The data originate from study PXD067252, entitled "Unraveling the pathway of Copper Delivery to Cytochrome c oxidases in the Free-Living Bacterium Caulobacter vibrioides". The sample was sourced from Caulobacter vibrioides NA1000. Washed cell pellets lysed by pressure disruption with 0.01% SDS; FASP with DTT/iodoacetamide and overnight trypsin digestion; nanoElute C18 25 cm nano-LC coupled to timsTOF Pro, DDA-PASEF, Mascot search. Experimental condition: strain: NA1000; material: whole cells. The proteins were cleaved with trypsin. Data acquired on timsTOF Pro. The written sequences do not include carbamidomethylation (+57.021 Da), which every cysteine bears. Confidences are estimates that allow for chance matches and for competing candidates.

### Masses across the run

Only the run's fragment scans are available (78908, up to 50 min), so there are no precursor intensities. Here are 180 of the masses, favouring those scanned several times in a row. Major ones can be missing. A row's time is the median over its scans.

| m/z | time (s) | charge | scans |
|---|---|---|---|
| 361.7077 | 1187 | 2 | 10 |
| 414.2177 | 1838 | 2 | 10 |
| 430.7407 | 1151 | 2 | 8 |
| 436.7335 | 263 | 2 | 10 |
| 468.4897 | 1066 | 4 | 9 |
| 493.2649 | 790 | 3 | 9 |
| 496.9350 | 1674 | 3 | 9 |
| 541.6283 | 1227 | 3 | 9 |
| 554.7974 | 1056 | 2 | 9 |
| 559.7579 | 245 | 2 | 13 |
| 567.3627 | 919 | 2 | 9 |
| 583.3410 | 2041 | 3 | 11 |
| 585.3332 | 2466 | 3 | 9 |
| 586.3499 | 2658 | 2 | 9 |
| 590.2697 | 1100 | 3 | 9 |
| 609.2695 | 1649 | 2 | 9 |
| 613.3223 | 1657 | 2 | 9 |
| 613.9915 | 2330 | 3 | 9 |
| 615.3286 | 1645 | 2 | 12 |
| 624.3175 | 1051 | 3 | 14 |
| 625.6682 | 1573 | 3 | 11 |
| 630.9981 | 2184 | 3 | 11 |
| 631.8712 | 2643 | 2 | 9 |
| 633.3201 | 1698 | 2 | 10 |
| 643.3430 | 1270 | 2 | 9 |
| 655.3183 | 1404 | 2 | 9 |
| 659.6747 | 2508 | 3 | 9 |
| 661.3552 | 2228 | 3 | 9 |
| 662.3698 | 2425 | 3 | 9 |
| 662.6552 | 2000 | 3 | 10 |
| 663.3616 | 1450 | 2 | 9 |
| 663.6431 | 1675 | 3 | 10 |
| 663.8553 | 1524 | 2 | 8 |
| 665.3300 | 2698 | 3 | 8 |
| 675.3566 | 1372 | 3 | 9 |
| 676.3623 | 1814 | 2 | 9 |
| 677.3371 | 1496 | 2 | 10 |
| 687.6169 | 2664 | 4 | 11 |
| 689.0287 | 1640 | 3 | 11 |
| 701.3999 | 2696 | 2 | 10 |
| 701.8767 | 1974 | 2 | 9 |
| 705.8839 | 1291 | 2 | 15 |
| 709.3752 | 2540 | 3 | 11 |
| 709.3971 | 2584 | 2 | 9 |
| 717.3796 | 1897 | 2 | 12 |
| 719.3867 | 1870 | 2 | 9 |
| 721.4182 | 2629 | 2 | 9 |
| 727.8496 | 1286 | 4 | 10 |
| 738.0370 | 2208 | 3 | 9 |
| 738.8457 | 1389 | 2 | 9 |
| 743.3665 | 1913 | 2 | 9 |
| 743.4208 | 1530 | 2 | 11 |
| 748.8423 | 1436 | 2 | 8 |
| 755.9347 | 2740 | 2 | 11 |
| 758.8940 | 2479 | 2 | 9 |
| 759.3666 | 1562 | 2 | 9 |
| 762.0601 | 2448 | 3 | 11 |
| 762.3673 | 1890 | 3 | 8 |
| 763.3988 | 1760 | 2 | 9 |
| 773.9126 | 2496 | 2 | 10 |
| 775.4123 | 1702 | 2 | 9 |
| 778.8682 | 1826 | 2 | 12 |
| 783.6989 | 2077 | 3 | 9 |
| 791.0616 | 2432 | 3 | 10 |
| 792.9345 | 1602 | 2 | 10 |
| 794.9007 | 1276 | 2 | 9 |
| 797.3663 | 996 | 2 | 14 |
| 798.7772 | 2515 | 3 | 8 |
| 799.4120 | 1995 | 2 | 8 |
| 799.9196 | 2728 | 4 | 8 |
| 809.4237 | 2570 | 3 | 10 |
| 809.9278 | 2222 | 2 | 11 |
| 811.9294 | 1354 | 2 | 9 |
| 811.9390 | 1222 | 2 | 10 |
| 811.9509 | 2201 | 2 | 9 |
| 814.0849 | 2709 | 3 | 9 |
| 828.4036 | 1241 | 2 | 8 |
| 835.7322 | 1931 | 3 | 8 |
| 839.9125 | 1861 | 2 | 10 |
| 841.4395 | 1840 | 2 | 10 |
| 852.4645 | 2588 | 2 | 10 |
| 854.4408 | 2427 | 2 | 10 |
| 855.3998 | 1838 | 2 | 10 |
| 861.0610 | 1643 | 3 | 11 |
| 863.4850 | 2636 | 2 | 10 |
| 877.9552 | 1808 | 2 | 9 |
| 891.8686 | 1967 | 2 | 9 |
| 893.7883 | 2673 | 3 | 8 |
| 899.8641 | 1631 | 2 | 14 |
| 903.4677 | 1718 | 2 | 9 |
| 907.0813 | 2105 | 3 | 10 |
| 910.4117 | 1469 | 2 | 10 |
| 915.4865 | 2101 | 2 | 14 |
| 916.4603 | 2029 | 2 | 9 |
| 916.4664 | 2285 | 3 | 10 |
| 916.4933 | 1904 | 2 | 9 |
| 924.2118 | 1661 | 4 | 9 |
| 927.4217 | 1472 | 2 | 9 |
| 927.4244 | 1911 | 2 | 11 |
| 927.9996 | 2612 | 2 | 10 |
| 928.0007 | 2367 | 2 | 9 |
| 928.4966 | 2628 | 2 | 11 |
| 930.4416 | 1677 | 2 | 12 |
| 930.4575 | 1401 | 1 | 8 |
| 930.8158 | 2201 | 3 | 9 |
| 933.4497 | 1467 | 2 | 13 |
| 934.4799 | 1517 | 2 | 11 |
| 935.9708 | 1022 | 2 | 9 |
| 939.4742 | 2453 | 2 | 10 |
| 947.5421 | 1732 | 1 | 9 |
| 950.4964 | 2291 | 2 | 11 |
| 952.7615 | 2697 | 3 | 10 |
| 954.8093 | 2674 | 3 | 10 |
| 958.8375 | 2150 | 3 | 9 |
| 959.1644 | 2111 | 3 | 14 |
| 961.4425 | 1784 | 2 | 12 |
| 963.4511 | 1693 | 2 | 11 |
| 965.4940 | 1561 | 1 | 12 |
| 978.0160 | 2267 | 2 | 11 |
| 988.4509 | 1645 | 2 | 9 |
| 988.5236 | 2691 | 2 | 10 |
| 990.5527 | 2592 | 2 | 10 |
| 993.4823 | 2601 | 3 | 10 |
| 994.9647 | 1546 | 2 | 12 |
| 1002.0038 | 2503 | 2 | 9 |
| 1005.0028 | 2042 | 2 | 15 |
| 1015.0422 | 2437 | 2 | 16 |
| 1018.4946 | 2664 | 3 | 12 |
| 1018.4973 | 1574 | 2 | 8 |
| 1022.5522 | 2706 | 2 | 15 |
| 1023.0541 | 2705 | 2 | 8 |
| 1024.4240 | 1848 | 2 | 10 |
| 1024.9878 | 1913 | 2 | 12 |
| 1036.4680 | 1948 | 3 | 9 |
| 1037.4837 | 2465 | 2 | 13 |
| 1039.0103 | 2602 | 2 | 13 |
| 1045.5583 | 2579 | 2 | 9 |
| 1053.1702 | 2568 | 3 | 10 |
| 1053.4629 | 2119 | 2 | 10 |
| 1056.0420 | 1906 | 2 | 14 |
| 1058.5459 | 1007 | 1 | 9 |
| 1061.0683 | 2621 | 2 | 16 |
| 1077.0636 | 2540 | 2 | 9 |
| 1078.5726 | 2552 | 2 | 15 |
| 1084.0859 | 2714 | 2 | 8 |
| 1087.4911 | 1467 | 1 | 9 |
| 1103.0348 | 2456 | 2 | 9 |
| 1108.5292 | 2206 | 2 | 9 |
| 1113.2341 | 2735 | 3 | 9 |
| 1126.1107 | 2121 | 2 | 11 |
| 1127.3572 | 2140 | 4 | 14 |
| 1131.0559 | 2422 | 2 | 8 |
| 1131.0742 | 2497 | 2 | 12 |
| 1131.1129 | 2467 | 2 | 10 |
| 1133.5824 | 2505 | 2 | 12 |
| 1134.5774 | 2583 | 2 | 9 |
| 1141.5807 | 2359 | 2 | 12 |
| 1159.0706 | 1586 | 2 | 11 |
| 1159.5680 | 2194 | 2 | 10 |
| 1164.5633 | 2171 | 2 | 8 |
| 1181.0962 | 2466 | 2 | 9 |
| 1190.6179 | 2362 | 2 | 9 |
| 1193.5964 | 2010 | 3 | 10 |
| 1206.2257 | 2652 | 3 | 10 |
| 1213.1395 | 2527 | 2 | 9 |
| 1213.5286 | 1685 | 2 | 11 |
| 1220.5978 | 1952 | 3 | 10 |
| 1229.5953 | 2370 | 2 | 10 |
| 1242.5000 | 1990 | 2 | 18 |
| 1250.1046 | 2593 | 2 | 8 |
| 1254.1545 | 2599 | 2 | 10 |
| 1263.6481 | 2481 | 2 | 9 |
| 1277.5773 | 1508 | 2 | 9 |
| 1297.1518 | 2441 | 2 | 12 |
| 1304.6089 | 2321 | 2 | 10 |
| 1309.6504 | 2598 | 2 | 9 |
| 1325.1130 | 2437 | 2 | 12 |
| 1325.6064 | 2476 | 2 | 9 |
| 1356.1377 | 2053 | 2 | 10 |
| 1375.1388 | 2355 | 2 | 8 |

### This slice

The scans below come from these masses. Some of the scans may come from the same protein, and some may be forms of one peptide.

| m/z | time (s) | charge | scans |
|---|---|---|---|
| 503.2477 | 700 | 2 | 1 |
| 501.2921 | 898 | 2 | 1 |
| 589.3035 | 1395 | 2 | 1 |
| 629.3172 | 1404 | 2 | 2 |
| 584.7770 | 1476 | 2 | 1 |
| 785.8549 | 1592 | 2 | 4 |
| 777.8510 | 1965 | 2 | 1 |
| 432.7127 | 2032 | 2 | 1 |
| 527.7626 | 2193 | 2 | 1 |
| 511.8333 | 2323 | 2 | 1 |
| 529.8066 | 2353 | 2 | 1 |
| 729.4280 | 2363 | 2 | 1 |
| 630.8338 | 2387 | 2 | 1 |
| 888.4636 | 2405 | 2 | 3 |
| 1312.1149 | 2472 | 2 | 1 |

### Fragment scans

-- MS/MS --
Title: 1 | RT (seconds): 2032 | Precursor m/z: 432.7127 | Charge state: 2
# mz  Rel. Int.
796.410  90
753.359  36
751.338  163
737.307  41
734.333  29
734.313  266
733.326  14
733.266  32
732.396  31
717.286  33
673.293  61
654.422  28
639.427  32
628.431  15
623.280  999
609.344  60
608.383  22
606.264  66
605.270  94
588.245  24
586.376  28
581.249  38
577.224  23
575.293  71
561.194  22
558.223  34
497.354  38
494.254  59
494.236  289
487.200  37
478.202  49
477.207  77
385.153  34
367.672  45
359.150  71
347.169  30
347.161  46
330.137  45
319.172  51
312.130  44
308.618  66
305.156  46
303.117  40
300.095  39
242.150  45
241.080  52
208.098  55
Peptide candidates: unknown

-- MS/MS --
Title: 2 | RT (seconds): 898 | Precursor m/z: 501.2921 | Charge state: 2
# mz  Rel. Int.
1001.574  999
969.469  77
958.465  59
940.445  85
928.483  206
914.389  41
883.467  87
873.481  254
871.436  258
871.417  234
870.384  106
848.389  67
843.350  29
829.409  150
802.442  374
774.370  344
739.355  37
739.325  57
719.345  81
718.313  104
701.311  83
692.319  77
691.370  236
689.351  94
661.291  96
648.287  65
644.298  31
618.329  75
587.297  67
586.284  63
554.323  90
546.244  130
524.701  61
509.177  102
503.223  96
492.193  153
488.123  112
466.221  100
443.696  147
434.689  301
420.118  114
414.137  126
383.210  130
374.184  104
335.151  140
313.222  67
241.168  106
Peptide candidates:
#1 KALAENVTR (good)
Protein: 2-polyprenylphenol 6-hydroxylase accessory protein UbiB (ubiB, A0A0H3CCL8)
Fragment matches:
b3: 313.222
y5: 618.329
y6: 689.351
y7: 802.442
y8: 873.481
p: 1001.574

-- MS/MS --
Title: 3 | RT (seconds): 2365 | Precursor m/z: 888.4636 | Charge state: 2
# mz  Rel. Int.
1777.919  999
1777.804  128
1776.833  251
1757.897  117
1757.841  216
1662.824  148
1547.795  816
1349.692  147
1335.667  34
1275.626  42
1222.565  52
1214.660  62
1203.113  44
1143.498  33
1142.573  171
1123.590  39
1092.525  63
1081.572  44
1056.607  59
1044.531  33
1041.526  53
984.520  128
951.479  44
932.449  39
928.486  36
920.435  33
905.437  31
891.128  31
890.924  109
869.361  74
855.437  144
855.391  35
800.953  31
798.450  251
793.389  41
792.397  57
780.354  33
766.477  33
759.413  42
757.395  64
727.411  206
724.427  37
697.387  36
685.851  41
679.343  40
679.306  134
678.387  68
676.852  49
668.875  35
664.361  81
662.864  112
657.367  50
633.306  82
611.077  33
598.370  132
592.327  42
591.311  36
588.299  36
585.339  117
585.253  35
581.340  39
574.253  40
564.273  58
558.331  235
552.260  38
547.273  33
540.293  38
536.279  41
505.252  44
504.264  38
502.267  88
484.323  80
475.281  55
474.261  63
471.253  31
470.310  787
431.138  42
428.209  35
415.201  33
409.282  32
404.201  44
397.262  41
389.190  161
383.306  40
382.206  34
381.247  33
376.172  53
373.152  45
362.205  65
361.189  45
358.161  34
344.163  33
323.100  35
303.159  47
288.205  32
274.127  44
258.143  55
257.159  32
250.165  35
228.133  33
Peptide candidates:
#1 IDPTHDLWAAADPVVR (firm)
Protein: 2-polyprenylphenol 6-hydroxylase accessory protein UbiB (ubiB, A0A0H3CCL8)
Fragment matches:
y2-NH3: 257.159
internal DLW: 415.201
y4: 470.310
internal HDLW: 552.260
b5: 564.273
y5: 585.339
b6: 679.306
y7: 727.411
b7: 792.397
y8: 798.450
y9: 984.520
y12: 1349.692
y14: 1547.795
y15: 1662.824

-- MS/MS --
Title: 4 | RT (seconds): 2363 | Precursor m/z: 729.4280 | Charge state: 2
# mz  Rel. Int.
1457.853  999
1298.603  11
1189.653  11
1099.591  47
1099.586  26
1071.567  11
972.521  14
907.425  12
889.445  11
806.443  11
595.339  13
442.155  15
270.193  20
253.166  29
Peptide candidates:
#1 LRPTEFVEVVIR (good)
Protein: 2-polyprenylphenol 6-hydroxylase accessory protein UbiB (ubiB, A0A0H3CCL8)
Fragment matches:
b2-NH3: 253.166
b2: 270.193
b8: 972.521
b9: 1071.567
p: 1457.853

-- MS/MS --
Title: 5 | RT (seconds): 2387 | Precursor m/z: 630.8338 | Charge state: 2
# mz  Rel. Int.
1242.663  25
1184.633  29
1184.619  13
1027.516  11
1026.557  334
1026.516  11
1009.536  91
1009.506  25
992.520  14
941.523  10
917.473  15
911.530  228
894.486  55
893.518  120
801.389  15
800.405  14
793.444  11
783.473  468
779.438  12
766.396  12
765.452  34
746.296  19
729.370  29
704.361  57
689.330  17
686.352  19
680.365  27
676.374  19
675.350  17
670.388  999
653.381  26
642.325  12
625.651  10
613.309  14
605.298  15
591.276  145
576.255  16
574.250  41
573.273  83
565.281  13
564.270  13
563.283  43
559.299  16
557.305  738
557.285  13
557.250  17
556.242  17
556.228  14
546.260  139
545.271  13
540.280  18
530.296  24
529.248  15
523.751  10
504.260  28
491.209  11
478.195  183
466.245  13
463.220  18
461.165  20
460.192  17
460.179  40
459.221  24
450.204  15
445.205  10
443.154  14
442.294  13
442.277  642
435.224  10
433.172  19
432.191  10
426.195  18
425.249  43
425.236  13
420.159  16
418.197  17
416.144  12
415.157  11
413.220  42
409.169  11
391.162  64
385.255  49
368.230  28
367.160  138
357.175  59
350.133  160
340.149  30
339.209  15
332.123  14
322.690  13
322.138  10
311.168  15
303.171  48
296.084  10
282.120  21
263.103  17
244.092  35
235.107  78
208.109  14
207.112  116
Peptide candidates:
#1 SM[+15.9949]DKISPTLPR (good)
Protein: a variant or close relative of Biosynthetic peptidoglycan transglycosylase (mtgA, B8GYX9)
Fragment matches:
y3-NH3: 368.230
y3: 385.255
internal M[+15.9949]DK: 391.162
b4-H2O: 460.192
b4-NH3: 461.165
b4: 478.195
a5: 563.283
b5-H2O: 573.273
b5-NH3: 574.250
b5: 591.276
y6: 670.388
y7-H2O: 765.452
y7: 783.473

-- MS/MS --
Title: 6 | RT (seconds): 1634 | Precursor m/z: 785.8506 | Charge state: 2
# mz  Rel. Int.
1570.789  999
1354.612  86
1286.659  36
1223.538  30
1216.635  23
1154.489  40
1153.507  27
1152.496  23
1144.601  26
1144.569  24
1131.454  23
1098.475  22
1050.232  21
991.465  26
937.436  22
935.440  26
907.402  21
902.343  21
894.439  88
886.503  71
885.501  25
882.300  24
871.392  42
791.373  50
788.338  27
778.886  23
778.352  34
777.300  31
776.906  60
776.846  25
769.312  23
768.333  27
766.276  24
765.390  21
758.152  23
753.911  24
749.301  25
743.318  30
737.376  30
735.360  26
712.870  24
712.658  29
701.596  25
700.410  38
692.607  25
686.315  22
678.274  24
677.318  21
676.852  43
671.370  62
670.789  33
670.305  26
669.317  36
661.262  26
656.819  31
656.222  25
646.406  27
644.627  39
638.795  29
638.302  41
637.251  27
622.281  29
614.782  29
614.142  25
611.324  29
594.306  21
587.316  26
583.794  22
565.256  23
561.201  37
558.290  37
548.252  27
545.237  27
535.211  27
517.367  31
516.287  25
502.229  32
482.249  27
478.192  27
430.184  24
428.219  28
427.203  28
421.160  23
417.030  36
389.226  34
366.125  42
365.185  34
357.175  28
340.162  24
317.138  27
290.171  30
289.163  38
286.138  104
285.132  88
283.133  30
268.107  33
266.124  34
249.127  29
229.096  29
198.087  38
Peptide candidates:
#1 FEAAGCAELGEAM[+15.9949]AK (good)
Protein: 2-polyprenylphenol 6-hydroxylase accessory protein UbiB (ubiB, A0A0H3CCL8)
Fragment matches:
a2: 249.127
y3: 365.185
y10++: 548.252
y5: 565.256
y6: 622.281
y13-H2O++: 638.795
y7-CH4SO: 671.370
y7: 735.360
p-H2O++: 776.846
y9: 935.440
y11: 1152.496
y11 13C: 1153.507
y12: 1223.538

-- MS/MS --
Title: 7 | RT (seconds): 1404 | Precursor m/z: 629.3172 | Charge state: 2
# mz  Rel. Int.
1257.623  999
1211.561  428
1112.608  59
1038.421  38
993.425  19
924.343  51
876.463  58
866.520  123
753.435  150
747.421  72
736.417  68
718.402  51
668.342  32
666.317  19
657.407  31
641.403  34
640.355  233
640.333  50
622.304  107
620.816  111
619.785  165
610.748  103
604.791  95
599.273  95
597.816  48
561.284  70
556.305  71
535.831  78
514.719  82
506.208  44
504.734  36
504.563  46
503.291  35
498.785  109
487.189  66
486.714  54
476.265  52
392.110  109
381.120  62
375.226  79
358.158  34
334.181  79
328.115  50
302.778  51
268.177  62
Peptide candidates:
#1 M[+15.9949]DEIIHQSLR (good)
Protein: MarR/EmrR family transcriptional regulator (CCNA_00924, A0A0H3C5Y3)
Fragment matches:
b3-CH4SO: 328.115
b3: 392.110
b4-H2O: 487.189
y4: 503.291
y5: 640.355
y6-NH3: 736.417
y6: 753.435
y7: 866.520
p: 1257.623

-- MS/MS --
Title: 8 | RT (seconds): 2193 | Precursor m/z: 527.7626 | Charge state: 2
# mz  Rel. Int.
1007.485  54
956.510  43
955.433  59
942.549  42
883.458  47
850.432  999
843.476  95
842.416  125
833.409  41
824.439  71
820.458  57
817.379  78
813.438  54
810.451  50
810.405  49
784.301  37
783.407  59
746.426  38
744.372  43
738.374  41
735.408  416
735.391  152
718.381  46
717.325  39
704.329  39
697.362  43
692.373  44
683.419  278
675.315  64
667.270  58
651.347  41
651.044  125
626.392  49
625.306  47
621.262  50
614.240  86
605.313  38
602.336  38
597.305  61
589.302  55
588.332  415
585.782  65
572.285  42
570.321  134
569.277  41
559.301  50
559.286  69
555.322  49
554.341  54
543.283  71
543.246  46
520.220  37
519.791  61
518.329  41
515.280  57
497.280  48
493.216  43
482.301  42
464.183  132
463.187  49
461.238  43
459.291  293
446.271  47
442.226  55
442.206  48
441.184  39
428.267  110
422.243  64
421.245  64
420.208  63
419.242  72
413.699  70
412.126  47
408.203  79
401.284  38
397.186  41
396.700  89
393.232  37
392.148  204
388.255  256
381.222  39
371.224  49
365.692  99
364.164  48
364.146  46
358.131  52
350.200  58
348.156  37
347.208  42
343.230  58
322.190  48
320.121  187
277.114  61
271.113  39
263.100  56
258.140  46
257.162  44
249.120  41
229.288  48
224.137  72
Peptide candidates:
#1 GFDFEALQK (firm)
Protein: Biosynthetic peptidoglycan transglycosylase (mtgA, B8GYX9)
Fragment matches:
y2-H2O: 257.162
y2-NH3: 258.140
b3: 320.121
internal FEA: 348.156
y3-NH3: 371.224
y3: 388.255
internal EALQ: 442.226
y4: 459.291
internal FEAL: 461.238
y5-H2O: 570.321
y5: 588.332
b6: 667.270
y6-NH3: 718.381
y6: 735.408
y7-NH3: 833.409
y7: 850.432

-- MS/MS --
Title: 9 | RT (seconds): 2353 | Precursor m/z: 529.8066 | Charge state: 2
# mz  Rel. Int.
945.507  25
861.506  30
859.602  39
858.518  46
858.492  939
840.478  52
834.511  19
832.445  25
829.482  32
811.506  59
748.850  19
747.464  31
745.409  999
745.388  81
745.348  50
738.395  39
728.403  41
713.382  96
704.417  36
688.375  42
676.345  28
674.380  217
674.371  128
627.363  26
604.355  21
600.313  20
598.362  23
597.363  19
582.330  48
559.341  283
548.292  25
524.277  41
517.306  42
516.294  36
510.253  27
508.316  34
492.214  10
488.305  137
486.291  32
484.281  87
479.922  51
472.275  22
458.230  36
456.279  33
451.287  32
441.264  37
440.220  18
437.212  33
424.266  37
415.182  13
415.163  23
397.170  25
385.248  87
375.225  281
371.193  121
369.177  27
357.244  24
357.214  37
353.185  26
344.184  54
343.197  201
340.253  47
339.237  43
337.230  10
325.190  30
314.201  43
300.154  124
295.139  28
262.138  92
Peptide candidates:
#1 SLLADAILDK (firm)
Protein: Transposase (CCNA_00548, A0A0H3CAT5)
Fragment matches:
y2: 262.138
internal LAD: 300.154
y3-H2O: 357.214
internal LADA: 371.193
y3: 375.225
b4: 385.248
y9++: 486.291
y4: 488.305
y5: 559.341
y6: 674.371
y7: 745.409
y8-H2O: 840.478
y8: 858.492

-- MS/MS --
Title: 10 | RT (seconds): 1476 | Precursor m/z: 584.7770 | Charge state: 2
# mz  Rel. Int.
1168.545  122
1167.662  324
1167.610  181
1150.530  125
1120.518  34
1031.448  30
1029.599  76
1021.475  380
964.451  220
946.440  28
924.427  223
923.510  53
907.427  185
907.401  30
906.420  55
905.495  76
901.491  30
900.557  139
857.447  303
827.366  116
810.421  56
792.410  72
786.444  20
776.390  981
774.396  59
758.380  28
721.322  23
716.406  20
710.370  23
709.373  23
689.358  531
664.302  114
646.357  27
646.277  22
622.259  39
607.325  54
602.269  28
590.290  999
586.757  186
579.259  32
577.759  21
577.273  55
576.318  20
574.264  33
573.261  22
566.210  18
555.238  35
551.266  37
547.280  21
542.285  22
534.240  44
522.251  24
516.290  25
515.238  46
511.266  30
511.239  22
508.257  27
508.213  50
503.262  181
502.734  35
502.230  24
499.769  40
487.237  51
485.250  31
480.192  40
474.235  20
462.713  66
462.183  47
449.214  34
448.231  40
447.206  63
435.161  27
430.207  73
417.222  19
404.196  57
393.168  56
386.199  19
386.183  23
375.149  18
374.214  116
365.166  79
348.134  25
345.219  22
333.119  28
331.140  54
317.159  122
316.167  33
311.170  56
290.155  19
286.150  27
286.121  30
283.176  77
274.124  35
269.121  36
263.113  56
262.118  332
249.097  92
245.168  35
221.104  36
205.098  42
Peptide candidates:
#1 FGGMSVSEAQR (firm)
Protein: Transposase (CCNA_00548, A0A0H3CAT5)
Fragment matches:
b2: 205.098
b3: 262.118
y2-NH3: 286.150
y3: 374.214
b4-H2O: 375.149
b5-H2O: 462.183
b5: 480.192
y4-H2O: 485.250
y10-H2O++: 502.230
y4: 503.262
y10++: 511.239
a6: 551.266
y5-NH3: 573.261
b6: 579.259
y5: 590.290
y6: 689.358
y7-H2O: 758.380
y7: 776.390
y8: 907.427
y9-H2O: 946.440
y9: 964.451
y10: 1021.475
p: 1168.545

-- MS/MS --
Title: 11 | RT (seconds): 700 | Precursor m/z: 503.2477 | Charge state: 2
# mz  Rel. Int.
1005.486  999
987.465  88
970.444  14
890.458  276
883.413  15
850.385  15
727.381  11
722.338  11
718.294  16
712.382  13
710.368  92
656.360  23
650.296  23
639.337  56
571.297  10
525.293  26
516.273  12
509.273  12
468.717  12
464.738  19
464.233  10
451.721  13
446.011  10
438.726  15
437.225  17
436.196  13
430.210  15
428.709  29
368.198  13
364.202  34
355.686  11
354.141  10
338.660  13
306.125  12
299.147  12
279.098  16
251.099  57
Peptide candidates:
#1 DYANNRPR (good)
Protein: MarR/EmrR family transcriptional regulator (CCNA_00924, A0A0H3C5Y3)
Fragment matches:
a2: 251.099
b2: 279.098
y6-NH3++: 355.686
y6++: 364.202
y7-NH3++: 437.225
y4-NH3: 525.293
y5-NH3: 639.337
y5: 656.360
y6-NH3: 710.368
y7: 890.458
p: 1005.486

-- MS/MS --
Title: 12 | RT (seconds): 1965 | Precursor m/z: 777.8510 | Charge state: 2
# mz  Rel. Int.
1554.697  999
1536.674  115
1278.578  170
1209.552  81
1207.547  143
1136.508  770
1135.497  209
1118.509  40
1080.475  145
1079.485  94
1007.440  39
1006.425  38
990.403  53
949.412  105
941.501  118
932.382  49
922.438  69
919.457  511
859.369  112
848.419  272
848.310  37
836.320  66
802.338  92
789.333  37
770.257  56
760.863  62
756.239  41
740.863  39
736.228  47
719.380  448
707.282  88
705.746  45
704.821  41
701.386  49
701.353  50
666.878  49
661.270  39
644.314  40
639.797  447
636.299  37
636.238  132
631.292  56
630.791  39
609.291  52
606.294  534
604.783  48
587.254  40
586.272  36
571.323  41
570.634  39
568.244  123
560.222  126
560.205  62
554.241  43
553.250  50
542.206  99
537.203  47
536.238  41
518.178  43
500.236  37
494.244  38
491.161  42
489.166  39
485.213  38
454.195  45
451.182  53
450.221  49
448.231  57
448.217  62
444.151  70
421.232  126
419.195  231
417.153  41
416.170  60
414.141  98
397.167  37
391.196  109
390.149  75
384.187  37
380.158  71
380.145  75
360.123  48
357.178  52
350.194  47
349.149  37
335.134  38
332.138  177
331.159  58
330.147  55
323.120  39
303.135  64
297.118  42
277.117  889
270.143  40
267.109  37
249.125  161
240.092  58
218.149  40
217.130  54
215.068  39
Compared with scan 6, this peptide measures about 16.00 Da lighter. Moved by the same mass: that scan's y6 to 606.294, y9 to 919.457, y11 to 1136.508, y12 to 1207.547.
Peptide candidates:
#1 FEAAGCAELGEAMAK (firm)
Protein: 2-polyprenylphenol 6-hydroxylase accessory protein UbiB (ubiB, A0A0H3CCL8)
Fragment matches:
y2: 218.149
a2: 249.125
b2: 277.117
b3-H2O: 330.147
a4: 391.196
b4: 419.195
y6: 606.294
y13-H2O++: 630.791
y13-NH3++: 631.292
b6: 636.238
y13++: 639.797
y7-H2O: 701.353
b7: 707.282
y7: 719.380
b8: 836.320
y8: 848.419
y9: 919.457
b9: 949.412
b10: 1006.425
y10: 1079.485
y11-H2O: 1118.509
y11: 1136.508
y12: 1207.547
y13: 1278.578
p: 1554.697

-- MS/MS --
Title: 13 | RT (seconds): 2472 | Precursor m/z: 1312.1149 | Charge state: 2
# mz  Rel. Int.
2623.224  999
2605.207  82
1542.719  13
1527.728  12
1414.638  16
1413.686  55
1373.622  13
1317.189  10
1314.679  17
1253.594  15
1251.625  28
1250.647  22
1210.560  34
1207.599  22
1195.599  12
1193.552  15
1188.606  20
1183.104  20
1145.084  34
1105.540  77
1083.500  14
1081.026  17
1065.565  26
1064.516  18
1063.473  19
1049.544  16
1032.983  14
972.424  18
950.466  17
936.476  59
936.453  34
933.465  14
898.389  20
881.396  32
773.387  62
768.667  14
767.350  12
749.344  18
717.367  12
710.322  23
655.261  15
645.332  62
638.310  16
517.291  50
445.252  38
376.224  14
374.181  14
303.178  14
Peptide candidates:
#1 IMEVYMNSIEYGSGIYGAEAAAQR (firm)
Protein: Biosynthetic peptidoglycan transglycosylase (mtgA, B8GYX9)
Fragment matches:
y2: 303.178
b3: 374.181
y4: 445.252
y6: 645.332
b6-H2O: 749.344
b6: 767.350
y8: 773.387
b7: 881.396
y9: 936.453
y10: 1049.544
b10: 1210.560
b11: 1373.622
y14: 1413.686
y15: 1542.719
p: 2623.224

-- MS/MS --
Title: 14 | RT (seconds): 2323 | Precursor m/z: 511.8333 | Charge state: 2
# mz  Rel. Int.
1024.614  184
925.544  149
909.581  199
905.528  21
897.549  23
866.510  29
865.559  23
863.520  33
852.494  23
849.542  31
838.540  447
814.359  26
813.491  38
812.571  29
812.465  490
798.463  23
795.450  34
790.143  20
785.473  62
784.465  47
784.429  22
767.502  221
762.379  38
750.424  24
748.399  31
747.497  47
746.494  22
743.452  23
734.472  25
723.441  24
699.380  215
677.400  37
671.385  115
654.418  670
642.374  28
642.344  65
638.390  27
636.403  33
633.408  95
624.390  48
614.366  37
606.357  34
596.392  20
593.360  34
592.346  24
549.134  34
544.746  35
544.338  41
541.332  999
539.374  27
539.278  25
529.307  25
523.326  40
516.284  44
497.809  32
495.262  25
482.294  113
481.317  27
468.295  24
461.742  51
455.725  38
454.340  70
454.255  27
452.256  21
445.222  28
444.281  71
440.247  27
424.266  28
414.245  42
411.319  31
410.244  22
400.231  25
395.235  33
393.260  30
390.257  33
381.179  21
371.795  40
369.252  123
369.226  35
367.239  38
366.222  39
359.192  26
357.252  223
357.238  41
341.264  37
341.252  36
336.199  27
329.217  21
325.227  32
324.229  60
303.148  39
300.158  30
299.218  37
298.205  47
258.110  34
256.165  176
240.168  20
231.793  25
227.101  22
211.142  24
Peptide candidates:
#1 LAAILPSPLK (firm)
Protein: Biosynthetic peptidoglycan transglycosylase (mtgA, B8GYX9)
Fragment matches:
internal LP: 211.142
b3: 256.165
internal ILP: 324.229
a4: 341.252
y3: 357.252
b4: 369.252
y4: 444.281
y5-H2O: 523.326
y5: 541.332
y6-H2O: 636.403
y6: 654.418
y7: 767.502
y8: 838.540
y9: 909.581

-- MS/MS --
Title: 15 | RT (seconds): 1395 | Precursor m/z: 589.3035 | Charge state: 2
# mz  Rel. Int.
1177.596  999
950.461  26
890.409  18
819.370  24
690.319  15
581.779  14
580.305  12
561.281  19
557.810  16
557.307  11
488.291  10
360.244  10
Peptide candidates:
#1 ARDFAEEAIR (tentative)
#2 ARDFAEEALR (tentative)
Protein: 2-polyprenylphenol 6-hydroxylase accessory protein UbiB (ubiB, A0A0H3CCL8)
Fragment matches (best match):
y4: 488.291
b5: 561.281
p-H2O++: 580.305
b6: 690.319
b7: 819.370
b8: 890.409
y8: 950.461

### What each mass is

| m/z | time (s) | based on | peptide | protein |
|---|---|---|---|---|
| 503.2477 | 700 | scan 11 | DYANNRPR | MarR/EmrR family transcriptional regulator (A0A0H3C5Y3) |
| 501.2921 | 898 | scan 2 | KALAENVTR | ubiB |
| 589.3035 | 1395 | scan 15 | ARDFAEEAIR (I or L uncertain) | ubiB |
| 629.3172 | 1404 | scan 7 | M[+15.9949]DEIIHQSLR | MarR/EmrR family transcriptional regulator (A0A0H3C5Y3) |
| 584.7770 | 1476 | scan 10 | FGGMSVSEAQR | Transposase (A0A0H3CAT5) |
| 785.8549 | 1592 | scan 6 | FEAAGCAELGEAM[+15.9949]AK | ubiB |
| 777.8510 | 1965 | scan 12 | FEAAGCAELGEAMAK | ubiB |
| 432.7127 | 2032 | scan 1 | not assigned | - |
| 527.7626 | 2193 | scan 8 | GFDFEALQK | mtgA |
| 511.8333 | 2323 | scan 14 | LAAILPSPLK | mtgA |
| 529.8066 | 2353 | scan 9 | SLLADAILDK | Transposase (A0A0H3CAT5) |
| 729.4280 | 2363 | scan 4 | LRPTEFVEVVIR | ubiB |
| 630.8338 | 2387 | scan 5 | SM[+15.9949]DKISPTLPR | a variant or close relative of mtgA |
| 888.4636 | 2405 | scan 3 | IDPTHDLWAAADPVVR | ubiB |
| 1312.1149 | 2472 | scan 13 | IMEVYMNSIEYGSGIYGAEAAAQR | mtgA |

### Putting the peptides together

- Scans 2, 3, 4, 6, 12 and 15: 5 peptides of 2-polyprenylphenol 6-hydroxylase accessory protein UbiB (ubiB, A0A0H3CCL8). These scans cover residues 187-198, 208-222, 265-273, 415-430 and 443-452 of its 502 residues.
- Scans 5, 8, 13 and 14: 4 peptides of Biosynthetic peptidoglycan transglycosylase (mtgA, B8GYX9) or of its close relatives.
- Scans 7 and 11: 2 peptides of MarR/EmrR family transcriptional regulator (CCNA_00924, A0A0H3C5Y3). These scans cover residues 1-10 and 59-66 of its 92 residues.
- Scans 9 and 10: 2 peptides of Transposase (CCNA_00548, A0A0H3CAT5). These scans cover residues 45-55 and 68-77 of its 88 residues.